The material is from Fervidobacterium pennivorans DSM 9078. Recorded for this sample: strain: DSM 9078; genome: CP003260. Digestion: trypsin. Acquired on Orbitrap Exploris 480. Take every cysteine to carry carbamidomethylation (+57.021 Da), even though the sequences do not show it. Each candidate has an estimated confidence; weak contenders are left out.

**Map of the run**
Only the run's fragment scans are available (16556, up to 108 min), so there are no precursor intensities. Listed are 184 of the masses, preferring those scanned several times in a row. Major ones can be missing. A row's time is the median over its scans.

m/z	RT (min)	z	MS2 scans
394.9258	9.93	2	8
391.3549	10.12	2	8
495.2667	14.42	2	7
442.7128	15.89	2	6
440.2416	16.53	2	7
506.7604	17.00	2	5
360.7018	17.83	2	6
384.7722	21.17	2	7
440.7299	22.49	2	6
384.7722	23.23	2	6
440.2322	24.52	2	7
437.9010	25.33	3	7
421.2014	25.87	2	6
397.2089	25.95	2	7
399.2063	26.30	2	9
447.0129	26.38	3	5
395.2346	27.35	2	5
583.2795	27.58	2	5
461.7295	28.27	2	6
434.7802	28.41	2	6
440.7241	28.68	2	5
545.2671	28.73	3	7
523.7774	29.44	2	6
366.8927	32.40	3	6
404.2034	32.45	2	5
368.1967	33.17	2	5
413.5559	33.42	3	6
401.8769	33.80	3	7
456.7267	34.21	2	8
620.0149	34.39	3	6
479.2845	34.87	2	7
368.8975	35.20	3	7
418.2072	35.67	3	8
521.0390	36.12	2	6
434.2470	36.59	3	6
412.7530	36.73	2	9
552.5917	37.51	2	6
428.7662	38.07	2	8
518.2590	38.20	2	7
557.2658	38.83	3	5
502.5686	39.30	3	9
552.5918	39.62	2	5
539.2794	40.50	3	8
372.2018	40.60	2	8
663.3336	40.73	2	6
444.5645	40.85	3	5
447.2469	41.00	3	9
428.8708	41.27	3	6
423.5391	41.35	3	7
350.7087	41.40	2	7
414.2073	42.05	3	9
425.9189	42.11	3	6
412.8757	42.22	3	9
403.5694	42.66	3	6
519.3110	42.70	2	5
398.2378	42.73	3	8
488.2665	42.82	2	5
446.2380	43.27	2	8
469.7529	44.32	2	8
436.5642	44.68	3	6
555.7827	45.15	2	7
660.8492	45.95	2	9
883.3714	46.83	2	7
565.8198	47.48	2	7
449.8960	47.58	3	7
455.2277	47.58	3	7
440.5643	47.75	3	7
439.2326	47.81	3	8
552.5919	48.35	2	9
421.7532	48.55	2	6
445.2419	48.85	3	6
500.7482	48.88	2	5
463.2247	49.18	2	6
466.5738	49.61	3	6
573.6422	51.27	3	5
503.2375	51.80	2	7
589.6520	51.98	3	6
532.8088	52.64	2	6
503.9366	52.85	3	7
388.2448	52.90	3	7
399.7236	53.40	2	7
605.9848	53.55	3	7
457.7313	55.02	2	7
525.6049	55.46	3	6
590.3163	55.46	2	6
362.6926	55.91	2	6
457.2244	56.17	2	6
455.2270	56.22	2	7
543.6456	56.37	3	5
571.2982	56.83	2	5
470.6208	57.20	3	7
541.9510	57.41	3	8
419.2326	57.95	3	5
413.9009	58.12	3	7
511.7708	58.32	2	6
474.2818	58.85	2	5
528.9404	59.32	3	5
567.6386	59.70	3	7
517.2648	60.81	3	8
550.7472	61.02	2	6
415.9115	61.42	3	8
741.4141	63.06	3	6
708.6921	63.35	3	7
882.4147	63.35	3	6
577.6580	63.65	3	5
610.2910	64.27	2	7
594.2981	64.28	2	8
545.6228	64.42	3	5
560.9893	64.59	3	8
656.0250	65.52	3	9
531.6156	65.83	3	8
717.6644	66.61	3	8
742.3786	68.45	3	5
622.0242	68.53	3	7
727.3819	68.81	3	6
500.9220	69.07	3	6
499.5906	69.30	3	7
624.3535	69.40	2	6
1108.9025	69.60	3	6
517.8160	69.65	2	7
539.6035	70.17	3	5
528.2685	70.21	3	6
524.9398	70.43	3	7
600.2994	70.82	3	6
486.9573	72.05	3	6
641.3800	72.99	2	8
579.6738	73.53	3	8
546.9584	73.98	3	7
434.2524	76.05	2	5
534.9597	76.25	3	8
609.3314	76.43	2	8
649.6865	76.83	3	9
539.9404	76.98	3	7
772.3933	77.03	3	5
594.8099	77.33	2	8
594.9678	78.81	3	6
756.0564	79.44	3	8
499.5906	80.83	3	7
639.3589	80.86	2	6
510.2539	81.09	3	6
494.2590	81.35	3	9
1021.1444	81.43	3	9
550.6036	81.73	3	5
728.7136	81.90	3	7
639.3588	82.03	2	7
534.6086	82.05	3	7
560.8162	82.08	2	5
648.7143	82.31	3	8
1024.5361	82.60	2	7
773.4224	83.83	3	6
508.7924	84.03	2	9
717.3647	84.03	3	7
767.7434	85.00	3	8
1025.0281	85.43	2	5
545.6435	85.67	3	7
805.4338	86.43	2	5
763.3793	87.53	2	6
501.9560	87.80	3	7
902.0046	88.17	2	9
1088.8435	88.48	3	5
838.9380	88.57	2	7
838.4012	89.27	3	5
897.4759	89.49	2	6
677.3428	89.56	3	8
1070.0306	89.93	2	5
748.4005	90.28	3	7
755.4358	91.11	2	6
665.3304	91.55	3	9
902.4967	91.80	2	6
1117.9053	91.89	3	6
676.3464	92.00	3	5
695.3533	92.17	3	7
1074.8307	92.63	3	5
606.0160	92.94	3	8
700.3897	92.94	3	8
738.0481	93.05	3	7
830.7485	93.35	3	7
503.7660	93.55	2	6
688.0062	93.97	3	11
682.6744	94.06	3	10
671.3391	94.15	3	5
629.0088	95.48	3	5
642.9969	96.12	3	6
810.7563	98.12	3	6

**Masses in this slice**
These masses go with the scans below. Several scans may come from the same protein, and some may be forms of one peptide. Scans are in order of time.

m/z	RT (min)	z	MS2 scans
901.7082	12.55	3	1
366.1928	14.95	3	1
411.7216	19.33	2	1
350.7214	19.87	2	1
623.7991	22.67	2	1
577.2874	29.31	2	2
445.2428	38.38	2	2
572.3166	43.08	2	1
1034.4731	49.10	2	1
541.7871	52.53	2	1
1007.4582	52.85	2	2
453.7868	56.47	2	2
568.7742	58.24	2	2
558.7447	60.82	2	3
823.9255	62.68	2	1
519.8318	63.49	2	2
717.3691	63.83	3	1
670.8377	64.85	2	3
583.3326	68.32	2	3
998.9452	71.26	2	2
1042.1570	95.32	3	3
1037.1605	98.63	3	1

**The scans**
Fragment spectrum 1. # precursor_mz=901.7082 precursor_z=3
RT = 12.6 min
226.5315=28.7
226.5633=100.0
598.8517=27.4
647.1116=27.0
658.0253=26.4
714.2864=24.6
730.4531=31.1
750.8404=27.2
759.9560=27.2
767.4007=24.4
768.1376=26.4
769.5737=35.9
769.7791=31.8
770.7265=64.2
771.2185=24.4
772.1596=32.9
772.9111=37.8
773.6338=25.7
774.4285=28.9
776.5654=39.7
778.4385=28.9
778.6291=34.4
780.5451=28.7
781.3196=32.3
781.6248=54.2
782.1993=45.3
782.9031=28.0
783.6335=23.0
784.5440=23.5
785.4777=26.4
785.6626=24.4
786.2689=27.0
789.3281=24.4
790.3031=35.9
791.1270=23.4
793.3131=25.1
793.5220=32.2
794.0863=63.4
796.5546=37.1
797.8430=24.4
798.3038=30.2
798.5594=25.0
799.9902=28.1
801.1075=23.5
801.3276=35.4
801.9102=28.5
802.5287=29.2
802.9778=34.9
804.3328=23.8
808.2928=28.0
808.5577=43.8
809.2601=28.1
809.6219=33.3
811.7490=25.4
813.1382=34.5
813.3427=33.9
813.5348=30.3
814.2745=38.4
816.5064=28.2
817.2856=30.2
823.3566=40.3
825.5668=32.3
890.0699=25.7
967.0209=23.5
Top candidate: unassigned

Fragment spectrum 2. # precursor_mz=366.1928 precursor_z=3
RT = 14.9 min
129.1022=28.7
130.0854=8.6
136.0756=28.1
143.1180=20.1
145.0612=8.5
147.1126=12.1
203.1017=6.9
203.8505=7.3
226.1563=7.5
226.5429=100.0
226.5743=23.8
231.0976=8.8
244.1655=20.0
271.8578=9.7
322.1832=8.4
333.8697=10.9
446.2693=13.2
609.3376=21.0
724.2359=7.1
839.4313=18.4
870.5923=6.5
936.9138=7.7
Top candidate: SGITEYGNKK
Certainty: 0.99
Could also be: -
Protein: C-terminal processing peptidase (Ferpe_1946, H9UEQ2)
Fragment matches: y1-18 = 129.1022, immonium Y = 136.0756, y5 = 609.3376, y7 = 839.4313, y4 = 446.2693, y1 = 147.1126, y1-17 = 130.0854, b2 = 145.0612

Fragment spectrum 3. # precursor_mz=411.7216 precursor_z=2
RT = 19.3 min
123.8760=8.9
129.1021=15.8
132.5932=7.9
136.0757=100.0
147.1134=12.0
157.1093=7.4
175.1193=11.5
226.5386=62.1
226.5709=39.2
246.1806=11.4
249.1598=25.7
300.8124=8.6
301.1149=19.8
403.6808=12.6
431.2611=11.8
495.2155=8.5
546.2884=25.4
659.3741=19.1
Top candidate: YIDNAVK
Certainty: 0.99
Could also be: -
Protein: Uncharacterized protein (Ferpe_1340, H9UD24)
Fragment matches: immonium Y = 136.0757, a2 = 249.1598, y5 = 546.2884, int(DNA) = 301.1149, y6 = 659.3741, y1-18 = 129.1021, y1 = 147.1134, y4 = 431.2611, y2 = 246.1806

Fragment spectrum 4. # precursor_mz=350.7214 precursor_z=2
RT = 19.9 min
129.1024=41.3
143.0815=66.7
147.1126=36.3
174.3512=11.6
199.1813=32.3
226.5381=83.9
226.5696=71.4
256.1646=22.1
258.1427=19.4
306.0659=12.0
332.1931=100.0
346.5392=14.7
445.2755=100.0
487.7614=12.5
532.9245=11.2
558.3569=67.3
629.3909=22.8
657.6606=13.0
Top candidate: AALIGQK
Certainty: 0.99
Could also be: -
Protein: C-terminal processing peptidase (Ferpe_1946, H9UEQ2)
Fragment matches: y3 = 332.1931, y4 = 445.2755, y5 = 558.3569, b2 = 143.0815, y1-18 = 129.1024, y1 = 147.1126, y6 = 629.3909, b3 = 256.1646, y2-17 = 258.1427

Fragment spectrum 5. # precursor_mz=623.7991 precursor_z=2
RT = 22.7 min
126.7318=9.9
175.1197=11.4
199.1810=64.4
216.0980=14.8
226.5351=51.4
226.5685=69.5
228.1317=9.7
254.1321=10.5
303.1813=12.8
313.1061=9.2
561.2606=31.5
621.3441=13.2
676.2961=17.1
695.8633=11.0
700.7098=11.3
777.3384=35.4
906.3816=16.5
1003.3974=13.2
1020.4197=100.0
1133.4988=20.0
Top candidate: LLNETDEEQR
Certainty: 0.99
Could also be: -
Protein: Uncharacterized protein (Ferpe_1340, H9UD24)
Fragment matches: y8 = 1020.4197, a2 = 199.1810, y6 = 777.3384, y4 = 561.2606, y9 = 1133.4988, y5 = 676.2961, y7 = 906.3816, y8-17 = 1003.3974, y2 = 303.1813, y1 = 175.1197

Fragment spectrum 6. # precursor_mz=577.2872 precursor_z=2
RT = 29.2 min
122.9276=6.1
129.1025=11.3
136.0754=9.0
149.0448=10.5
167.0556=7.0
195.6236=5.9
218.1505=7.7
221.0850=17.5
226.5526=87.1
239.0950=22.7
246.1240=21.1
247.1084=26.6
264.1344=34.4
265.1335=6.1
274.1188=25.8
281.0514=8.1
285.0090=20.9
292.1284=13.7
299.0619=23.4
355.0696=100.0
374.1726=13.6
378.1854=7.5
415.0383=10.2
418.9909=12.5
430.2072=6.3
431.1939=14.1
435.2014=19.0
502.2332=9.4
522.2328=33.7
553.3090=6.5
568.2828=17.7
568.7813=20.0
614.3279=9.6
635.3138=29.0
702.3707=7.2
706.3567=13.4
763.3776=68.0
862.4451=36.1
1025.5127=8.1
Top candidate: QYVGALSGCAK
Certainty: 0.99
Could also be: -
Protein: GLUG motif-containing protein (Ferpe_1998, H9UEV3)
Fragment matches: y8 = 763.3776, y9 = 862.4451, a2 = 264.1344, y5 = 522.2328, y6 = 635.3138, b2-18 = 274.1188, precursor-17^2+ = 568.7813, y4 = 435.2014, precursor-18^2+ = 568.2828, b4-17 = 431.1939, b2 = 292.1284, b3-17 = 374.1726, y7 = 706.3567, y1-18 = 129.1025, b6-18 = 614.3279, b5-17 = 502.2332, immonium Y = 136.0754, y10 = 1025.5127, y2 = 218.1505, y3 = 378.1854, b4-18 = 430.2072

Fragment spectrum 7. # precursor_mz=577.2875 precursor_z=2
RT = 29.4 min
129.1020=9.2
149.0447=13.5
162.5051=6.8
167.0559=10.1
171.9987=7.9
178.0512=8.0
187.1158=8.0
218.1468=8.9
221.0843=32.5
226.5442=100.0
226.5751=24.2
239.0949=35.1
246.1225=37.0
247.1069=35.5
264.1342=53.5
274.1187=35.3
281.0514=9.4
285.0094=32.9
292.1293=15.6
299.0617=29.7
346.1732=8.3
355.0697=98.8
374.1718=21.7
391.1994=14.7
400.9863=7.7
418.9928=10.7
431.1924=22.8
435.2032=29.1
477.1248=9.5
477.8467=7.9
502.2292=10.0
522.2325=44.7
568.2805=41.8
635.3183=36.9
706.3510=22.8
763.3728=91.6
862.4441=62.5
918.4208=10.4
Same precursor as scan 6 and at about the same time. The peaks in common include scan 6's b2, y2, y4, y5, y6, y7, y8 and y9.
Top candidate: QYVGALSGCAK
Certainty: 0.99
Could also be: -
Protein: GLUG motif-containing protein (Ferpe_1998, H9UEV3)
Fragment matches: y8 = 763.3728, y9 = 862.4441, a2 = 264.1342, y5 = 522.2325, precursor-18^2+ = 568.2805, y6 = 635.3183, b2-18 = 274.1187, y4 = 435.2032, y7 = 706.3510, b4-17 = 431.1924, b3-17 = 374.1718, b2 = 292.1293, b3 = 391.1994, b9-18 = 918.4208, b5-17 = 502.2292, y1-18 = 129.1020, y2 = 218.1468

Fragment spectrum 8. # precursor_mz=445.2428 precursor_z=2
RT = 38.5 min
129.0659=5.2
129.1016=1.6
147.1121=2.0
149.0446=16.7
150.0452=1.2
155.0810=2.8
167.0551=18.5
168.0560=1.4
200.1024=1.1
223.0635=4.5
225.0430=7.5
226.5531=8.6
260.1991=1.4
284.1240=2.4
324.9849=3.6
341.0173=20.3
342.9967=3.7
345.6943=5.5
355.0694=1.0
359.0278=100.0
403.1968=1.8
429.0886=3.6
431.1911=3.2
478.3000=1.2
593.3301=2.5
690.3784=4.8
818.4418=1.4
Top candidate: AGAPDAFIK
Certainty: 0.90
Could also be: -
Protein: Large ribosomal subunit protein bL12 (rplL, H9UF10)
Fragment matches: y6^2+ = 345.6943, b2 = 129.0659, y6 = 690.3784, y5 = 593.3301, y1 = 147.1121, y1-18 = 129.1016, y2 = 260.1991, y8 = 818.4418, y4 = 478.3000, b3 = 200.1024

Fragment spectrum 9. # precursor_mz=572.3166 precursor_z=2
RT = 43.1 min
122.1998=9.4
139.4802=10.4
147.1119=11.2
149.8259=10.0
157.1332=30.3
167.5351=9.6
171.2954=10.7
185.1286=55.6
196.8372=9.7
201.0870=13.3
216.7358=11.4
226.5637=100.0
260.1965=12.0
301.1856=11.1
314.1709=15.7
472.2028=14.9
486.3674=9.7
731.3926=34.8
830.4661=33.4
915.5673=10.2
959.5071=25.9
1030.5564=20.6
Top candidate: IAEVGGEVEIK
Certainty: 0.99
Could also be: -
Protein: Large ribosomal subunit protein bL12 (rplL, H9UF10)
Fragment matches: b2 = 185.1286, y7 = 731.3926, y8 = 830.4661, a2 = 157.1332, y9 = 959.5071, b3 = 314.1709, int(AE) = 201.0870, y2 = 260.1965, y1 = 147.1119

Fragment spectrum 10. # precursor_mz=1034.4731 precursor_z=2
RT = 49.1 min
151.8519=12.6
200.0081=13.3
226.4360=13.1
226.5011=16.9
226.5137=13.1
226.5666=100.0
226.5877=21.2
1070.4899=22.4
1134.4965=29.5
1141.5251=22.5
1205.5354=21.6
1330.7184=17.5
Top candidate: IANCYAAVAPNM(+15.99)SGNANWK
Certainty: 0.60
Could also be: -
Protein: GLUG motif-containing protein (Ferpe_1998, H9UEV3), if the peptide is right
Fragment matches: y10 = 1134.4965, y11 = 1205.5354

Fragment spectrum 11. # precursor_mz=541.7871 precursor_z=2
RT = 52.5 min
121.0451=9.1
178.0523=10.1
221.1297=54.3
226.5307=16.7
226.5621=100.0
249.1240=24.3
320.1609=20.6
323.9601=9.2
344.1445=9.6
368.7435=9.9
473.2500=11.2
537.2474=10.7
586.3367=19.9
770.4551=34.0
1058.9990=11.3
Top candidate: TFALIASGM(+15.99)R
Certainty: 0.90
Could also be: -
Protein: Uncharacterized protein (Ferpe_1340, H9UD24)
Fragment matches: a2 = 221.1297, y8-64 = 770.4551, b2 = 249.1240, b3 = 320.1609, y5-64 = 473.2500, y5 = 537.2474

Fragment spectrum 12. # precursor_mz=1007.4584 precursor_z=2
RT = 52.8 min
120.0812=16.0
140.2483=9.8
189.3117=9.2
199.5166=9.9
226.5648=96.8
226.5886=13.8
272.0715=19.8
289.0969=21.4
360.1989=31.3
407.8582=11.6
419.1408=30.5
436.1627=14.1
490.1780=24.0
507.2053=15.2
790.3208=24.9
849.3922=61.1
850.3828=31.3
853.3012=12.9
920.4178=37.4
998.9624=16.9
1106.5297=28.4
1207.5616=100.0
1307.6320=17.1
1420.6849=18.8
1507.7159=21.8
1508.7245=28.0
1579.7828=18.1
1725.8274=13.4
Top candidate: QCFASNVTVSAPNYDNAR
Certainty: 0.99
Could also be: -
Protein: GLUG motif-containing protein (Ferpe_1998, H9UEV3)
Fragment matches: y11 = 1207.5616, y7 = 849.3922, y8 = 920.4178, y3 = 360.1989, b3-17 = 419.1408, y10 = 1106.5297, y14 13C = 1508.7245, b7-17 = 790.3208, b4-17 = 490.1780, y14 = 1507.7159, b2 = 289.0969, b2-17 = 272.0715, y13 = 1420.6849, precursor-17^2+ = 998.9624, immonium F = 120.0812, b4 = 507.2053, b3 = 436.1627, y16 = 1725.8274

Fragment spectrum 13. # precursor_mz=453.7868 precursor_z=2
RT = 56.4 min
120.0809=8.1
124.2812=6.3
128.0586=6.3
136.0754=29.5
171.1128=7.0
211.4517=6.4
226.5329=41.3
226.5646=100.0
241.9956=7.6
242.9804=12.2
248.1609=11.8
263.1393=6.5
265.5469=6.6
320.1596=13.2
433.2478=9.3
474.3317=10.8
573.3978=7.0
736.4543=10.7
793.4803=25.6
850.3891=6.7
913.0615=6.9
Top candidate: IGYVLLTK
Certainty: 0.99
Could also be: -
Protein: C-terminal processing peptidase (Ferpe_1946, H9UEQ2)
Fragment matches: immonium Y = 136.0754, y7 = 793.4803, int(GYV) = 320.1596, y2 = 248.1609, y4 = 474.3317, y6 = 736.4543, b4 = 433.2478, b2 = 171.1128, y5 = 573.3978

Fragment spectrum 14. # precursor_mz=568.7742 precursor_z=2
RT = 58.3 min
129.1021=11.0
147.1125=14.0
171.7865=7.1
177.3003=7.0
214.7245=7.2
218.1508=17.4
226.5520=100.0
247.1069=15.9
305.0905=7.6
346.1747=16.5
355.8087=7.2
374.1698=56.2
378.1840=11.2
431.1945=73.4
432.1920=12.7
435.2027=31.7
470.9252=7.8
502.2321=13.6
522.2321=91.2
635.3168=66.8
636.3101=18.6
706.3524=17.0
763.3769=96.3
Relative to scan 6, this peptide measures about 17.03 Da lighter. The peaks in common include scan 6's y2, y3, y4, y5, y6, y7 and y8.
Top candidate: (-17.03)-QYVGALSGCAK
Certainty: 0.99
Could also be: -
Protein: GLUG motif-containing protein (Ferpe_1998, H9UEV3)
Fragment matches: y8 = 763.3769, y5 = 522.2321, b4 = 431.1945, y6 = 635.3168, b3 = 374.1698, y4 = 435.2027, y2 = 218.1508, y7 = 706.3524, a3 = 346.1747, a2 = 247.1069, y1 = 147.1125, b5 = 502.2321, y3 = 378.1840, y1-18 = 129.1021, int(SGC) = 305.0905

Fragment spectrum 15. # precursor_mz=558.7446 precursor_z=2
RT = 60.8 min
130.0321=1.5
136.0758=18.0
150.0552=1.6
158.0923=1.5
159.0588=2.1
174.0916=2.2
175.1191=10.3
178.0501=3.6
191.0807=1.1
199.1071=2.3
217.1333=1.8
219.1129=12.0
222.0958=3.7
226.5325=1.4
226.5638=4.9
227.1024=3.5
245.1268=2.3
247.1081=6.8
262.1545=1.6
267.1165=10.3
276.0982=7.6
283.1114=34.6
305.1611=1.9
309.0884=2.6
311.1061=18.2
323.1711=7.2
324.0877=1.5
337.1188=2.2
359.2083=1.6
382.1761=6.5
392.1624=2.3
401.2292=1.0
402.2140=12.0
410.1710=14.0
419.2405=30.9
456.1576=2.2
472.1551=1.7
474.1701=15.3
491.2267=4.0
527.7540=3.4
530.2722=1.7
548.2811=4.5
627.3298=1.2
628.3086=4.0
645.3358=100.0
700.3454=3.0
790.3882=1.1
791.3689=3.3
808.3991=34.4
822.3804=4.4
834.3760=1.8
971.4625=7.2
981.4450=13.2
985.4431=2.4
Top candidate: no confident match

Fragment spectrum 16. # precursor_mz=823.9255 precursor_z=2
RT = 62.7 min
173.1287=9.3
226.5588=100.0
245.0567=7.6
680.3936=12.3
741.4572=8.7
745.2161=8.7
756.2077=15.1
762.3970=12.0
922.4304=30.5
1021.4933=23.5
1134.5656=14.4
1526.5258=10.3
Top candidate: SLGPSALVCATEVNTK
Certainty: 0.90
Could also be: -
Protein: Probable glycine dehydrogenase (decarboxylating) subunit 1 (gcvPA, H9UCE7)
Fragment matches: y8 = 922.4304, y9 = 1021.4933, y10 = 1134.5656, y7 = 762.3970, a2 = 173.1287

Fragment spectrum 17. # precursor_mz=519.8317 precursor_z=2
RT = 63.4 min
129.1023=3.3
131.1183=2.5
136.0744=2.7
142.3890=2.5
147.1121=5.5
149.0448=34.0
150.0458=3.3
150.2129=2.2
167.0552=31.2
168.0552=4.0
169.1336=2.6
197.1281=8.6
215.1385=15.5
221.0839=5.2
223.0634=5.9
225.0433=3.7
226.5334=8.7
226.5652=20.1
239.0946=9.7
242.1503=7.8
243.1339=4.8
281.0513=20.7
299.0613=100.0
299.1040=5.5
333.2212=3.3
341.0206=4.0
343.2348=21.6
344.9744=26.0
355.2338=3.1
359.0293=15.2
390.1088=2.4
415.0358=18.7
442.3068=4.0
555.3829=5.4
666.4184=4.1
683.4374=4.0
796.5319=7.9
Top candidate: EIIQIVPVK
Certainty: 0.99
Could also be: -
Protein: C-terminal processing peptidase (Ferpe_1946, H9UEQ2)
Fragment matches: y3 = 343.2348, a2 = 215.1385, y7 = 796.5319, y1 = 147.1121, y5 = 555.3829, b2 = 243.1339, y6-17 = 666.4184, y6 = 683.4374, y4 = 442.3068, y1-18 = 129.1023

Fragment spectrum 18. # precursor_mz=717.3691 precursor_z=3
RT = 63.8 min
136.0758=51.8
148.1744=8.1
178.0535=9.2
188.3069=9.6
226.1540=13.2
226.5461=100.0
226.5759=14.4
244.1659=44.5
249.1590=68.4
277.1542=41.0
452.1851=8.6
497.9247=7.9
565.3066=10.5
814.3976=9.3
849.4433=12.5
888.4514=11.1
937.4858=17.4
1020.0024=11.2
Top candidate: IYVFAADHGVVEQGVSAYPK
Certainty: 0.90
Could also be: -
Protein: Nicotinate-nucleotide--dimethylbenzimidazole phosphoribosyltransferase (cobT, H9UE14)
Fragment matches: a2 = 249.1590, immonium Y = 136.0758, y2 = 244.1659, b2 = 277.1542, y18^2+ = 937.4858, y2-18 = 226.1540, y8 = 849.4433, y5 = 565.3066, y16^2+ = 814.3976

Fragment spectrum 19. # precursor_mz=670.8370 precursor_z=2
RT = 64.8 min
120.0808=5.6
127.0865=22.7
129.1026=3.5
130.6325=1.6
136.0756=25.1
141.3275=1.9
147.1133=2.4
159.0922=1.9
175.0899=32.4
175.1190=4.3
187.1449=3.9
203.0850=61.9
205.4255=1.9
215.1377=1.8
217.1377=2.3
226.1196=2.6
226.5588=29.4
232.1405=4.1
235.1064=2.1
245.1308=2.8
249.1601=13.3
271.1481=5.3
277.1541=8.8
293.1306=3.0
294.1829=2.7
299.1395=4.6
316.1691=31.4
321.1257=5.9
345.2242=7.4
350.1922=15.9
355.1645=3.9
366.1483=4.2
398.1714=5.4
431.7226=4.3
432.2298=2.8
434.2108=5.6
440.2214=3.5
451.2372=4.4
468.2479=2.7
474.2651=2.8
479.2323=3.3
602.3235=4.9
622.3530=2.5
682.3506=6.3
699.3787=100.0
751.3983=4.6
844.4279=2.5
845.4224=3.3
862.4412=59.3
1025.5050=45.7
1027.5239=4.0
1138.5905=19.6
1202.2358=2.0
Top candidate: AMLYYPQELGR
Certainty: 0.99
Could also be: -
Protein: Peroxiredoxin (Ferpe_1805, H9UEB5)
Fragment matches: y6 = 699.3787, b2 = 203.0850, y7 = 862.4412, y8 = 1025.5050, a2 = 175.0899, b3 = 316.1691, immonium Y = 136.0756, y9 = 1138.5905, y6^2+ = 350.1922, int(LY-28) = 249.1601, int(LY) = 277.1541, y3 = 345.2242, y6-17 = 682.3506, y5 = 602.3235, a4 = 451.2372, y1 = 175.1190, y7^2+ = 431.7226, y2 = 232.1405, int(LYY) = 440.2214, y7-17 = 845.4224, b4 = 479.2323, int(ML) = 245.1308, y4 = 474.2651, int(PQEL) = 468.2479, int(PQ) = 226.1196, y7-18 = 844.4279, int(ML-28) = 217.1377

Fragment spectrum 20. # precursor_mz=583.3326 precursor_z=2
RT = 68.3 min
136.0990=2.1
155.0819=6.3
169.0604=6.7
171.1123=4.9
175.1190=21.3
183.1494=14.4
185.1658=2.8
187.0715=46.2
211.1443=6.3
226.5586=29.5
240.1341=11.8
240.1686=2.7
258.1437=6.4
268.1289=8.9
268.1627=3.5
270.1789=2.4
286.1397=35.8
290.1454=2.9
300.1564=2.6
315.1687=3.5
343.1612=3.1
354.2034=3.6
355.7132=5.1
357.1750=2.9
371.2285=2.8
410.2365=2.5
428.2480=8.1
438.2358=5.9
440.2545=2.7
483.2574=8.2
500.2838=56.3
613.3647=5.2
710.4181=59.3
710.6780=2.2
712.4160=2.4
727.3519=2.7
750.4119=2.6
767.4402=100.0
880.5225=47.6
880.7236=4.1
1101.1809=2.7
Top candidate: EGVLGPIPIDR
Certainty: 0.99
Could also be: -
Protein: Probable glycine dehydrogenase (decarboxylating) subunit 1 (gcvPA, H9UCE7)
Fragment matches: y7 = 767.4402, y6 = 710.4181, y4 = 500.2838, y8 = 880.5225, b2 = 187.0715, b3 = 286.1397, y1 = 175.1190, int(PI-28) = 183.1494, b3-18 = 268.1289, y4-17 = 483.2574, b2-18 = 169.0604, a3 = 258.1437, int(PI) = 211.1443, int(GP) = 155.0819, b5-18 = 438.2358, y5 = 613.3647, y6^2+ = 355.7132, int(LG) = 171.1123, y2 = 290.1454, y7-17 = 750.4119, int(GVL) = 270.1789

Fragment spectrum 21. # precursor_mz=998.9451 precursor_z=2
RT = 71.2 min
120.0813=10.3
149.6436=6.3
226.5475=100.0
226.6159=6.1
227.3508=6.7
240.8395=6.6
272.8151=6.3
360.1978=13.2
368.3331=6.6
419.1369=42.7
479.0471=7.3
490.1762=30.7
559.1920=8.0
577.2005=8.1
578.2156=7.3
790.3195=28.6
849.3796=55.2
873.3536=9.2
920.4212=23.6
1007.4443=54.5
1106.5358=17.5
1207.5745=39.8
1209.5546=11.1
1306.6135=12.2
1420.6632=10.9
Compared with scan 12, this peptide measures about 17.03 Da lighter. Shared peaks include that scan's y3, y7, y8, y10, y11 and y13. Shifted by that mass: that scan's b3 to 419.1369, b4 to 490.1762.
Top candidate: (-17.03)-QCFASNVTVSAPNYDNAR
Certainty: 0.99
Could also be: -
Protein: GLUG motif-containing protein (Ferpe_1998, H9UEV3)
Fragment matches: y7 = 849.3796, y9 = 1007.4443, b3 = 419.1369, y11 = 1207.5745, b4 = 490.1762, b7 = 790.3195, y8 = 920.4212, y10 = 1106.5358, y3 = 360.1978, y12 = 1306.6135, y13 = 1420.6632, immonium F = 120.0813, b8-18 = 873.3536, b5 = 577.2005, b5-18 = 559.1920

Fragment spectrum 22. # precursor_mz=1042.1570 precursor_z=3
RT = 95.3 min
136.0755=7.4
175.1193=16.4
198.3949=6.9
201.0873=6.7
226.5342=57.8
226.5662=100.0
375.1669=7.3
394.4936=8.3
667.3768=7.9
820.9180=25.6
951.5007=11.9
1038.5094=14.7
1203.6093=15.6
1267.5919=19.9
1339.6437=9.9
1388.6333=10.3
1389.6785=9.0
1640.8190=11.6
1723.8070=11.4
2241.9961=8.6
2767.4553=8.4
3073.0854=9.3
Top candidate: AENSYYAYVGGLIGDVNADNSSTNTM(+15.99)IIR
Certainty: 0.60
Could also be: -
Protein: GLUG motif-containing protein (Ferpe_1998, H9UEV3), if the peptide is right
Fragment matches: y11 = 1267.5919, y1 = 175.1193, y9 = 1038.5094, y8 = 951.5007, y16 = 1723.8070, immonium Y = 136.0755, b2 = 201.0873

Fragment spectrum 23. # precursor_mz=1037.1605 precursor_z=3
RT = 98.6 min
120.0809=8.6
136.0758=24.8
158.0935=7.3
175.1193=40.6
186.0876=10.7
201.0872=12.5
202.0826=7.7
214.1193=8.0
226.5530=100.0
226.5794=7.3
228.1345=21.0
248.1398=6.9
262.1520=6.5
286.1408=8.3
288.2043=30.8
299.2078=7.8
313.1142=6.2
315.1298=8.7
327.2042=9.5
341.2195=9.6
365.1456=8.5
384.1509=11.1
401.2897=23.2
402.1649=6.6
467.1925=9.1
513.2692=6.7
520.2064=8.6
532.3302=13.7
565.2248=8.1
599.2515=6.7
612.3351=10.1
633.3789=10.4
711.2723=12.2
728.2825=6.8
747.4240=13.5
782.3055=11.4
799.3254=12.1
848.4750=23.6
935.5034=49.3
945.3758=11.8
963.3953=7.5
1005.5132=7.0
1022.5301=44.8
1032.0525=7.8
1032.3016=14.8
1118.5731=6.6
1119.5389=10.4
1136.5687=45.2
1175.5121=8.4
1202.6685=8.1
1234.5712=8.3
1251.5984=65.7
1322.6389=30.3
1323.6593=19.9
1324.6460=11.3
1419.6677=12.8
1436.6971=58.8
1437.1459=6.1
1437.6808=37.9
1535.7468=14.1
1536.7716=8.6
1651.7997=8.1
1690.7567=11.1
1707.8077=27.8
Top candidate: AENSYYAYVGGLIGDVNADNSSTNTMIIR isolated at M+1
Certainty: 0.99
Could also be: -
Protein: GLUG motif-containing protein (Ferpe_1998, H9UEV3)
Fragment matches: y11 = 1251.5984, y13 = 1436.6971, y8 = 935.5034, y10 = 1136.5687, y9 = 1022.5301, y1 = 175.1193, y2 = 288.2043, y12 = 1322.6389, y16 = 1707.8077, immonium Y = 136.0758, y7 = 848.4750, y3 = 401.2897, int(GGL) = 228.1345, y14 = 1535.7468, y4 = 532.3302, y6 = 747.4240, y13-17 = 1419.6677, b2 = 201.0872, b6-17 = 711.2723, b7 = 799.3254, b8-17 = 945.3758, b7-17 = 782.3055, y16-17 = 1690.7567, b4-18 = 384.1509, int(NA) = 186.0876, y10-17 = 1119.5389, y5 = 633.3789, int(GGLI) = 341.2195, int(VGGL) = 327.2042, b3 = 315.1298, int(NSY) = 365.1456, b11 = 1175.5121, int(IGD) = 286.1408, y11-17 = 1234.5712, b5 = 565.2248, int(VN) = 214.1193, int(NS) = 202.0826, y1-17 = 158.0935, y9-17 = 1005.5132, b6 = 728.2825, b4 = 402.1649, y10-18 = 1118.5731

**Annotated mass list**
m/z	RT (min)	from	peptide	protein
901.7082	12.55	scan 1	not assigned	-
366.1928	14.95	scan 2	SGITEYGNKK	C-terminal processing peptidase (H9UEQ2)
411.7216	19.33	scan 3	YIDNAVK	Uncharacterized protein (H9UD24)
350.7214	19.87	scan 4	AALIGQK	C-terminal processing peptidase (H9UEQ2)
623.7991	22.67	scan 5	LLNETDEEQR	Uncharacterized protein (H9UD24)
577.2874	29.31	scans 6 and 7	QYVGALSGCAK	GLUG motif-containing protein (H9UEV3)
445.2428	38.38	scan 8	AGAPDAFIK	rplL
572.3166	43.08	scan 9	IAEVGGEVEIK	rplL
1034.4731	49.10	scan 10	IANCYAAVAPNM(+15.99)SGNANWK (uncertain)	GLUG motif-containing protein (H9UEV3), if the peptide is right
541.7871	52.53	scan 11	TFALIASGM(+15.99)R	Uncharacterized protein (H9UD24)
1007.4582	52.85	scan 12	QCFASNVTVSAPNYDNAR	GLUG motif-containing protein (H9UEV3)
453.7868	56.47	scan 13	IGYVLLTK	C-terminal processing peptidase (H9UEQ2)
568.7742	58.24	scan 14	(-17.03)-QYVGALSGCAK	GLUG motif-containing protein (H9UEV3)
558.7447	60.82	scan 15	not assigned	-
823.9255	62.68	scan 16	SLGPSALVCATEVNTK	gcvPA
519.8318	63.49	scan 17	EIIQIVPVK	C-terminal processing peptidase (H9UEQ2)
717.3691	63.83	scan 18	IYVFAADHGVVEQGVSAYPK	cobT
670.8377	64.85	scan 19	AMLYYPQELGR	Peroxiredoxin (H9UEB5)
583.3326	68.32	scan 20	EGVLGPIPIDR	gcvPA
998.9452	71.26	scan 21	(-17.03)-QCFASNVTVSAPNYDNAR	GLUG motif-containing protein (H9UEV3)
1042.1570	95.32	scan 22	AENSYYAYVGGLIGDVNADNSSTNTM(+15.99)IIR (uncertain)	GLUG motif-containing protein (H9UEV3), if the peptide is right
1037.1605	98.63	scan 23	AENSYYAYVGGLIGDVNADNSSTNTMIIR isolated at M+1	GLUG motif-containing protein (H9UEV3)

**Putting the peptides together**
- Scans 2, 4, 13 and 17: 4 peptides of C-terminal processing peptidase (Ferpe_1946, H9UEQ2). These scans cover residues 182-208 and 312-318 of its 407 residues.
- Scans 3, 5 and 11: 3 peptides of Uncharacterized protein (Ferpe_1340, H9UD24). These scans cover residues 140-156 and 160-169 of its 252 residues.
- Scans 6, 7, 12, 14, 21 and 23: 3 peptides of GLUG motif-containing protein (Ferpe_1998, H9UEV3). These scans cover residues 565-575 and 591-637 of its 785 residues. Scans 10 and 22 may belong here too.
- Scans 8 and 9: 2 peptides of Large ribosomal subunit protein bL12 (rplL, H9UF10). These scans cover residues 96-104 and 119-129 of its 129 residues.
- Scans 16 and 20: 2 peptides of Probable glycine dehydrogenase (decarboxylating) subunit 1 (gcvPA, H9UCE7). These scans cover residues 403-413 and 417-432 of its 444 residues.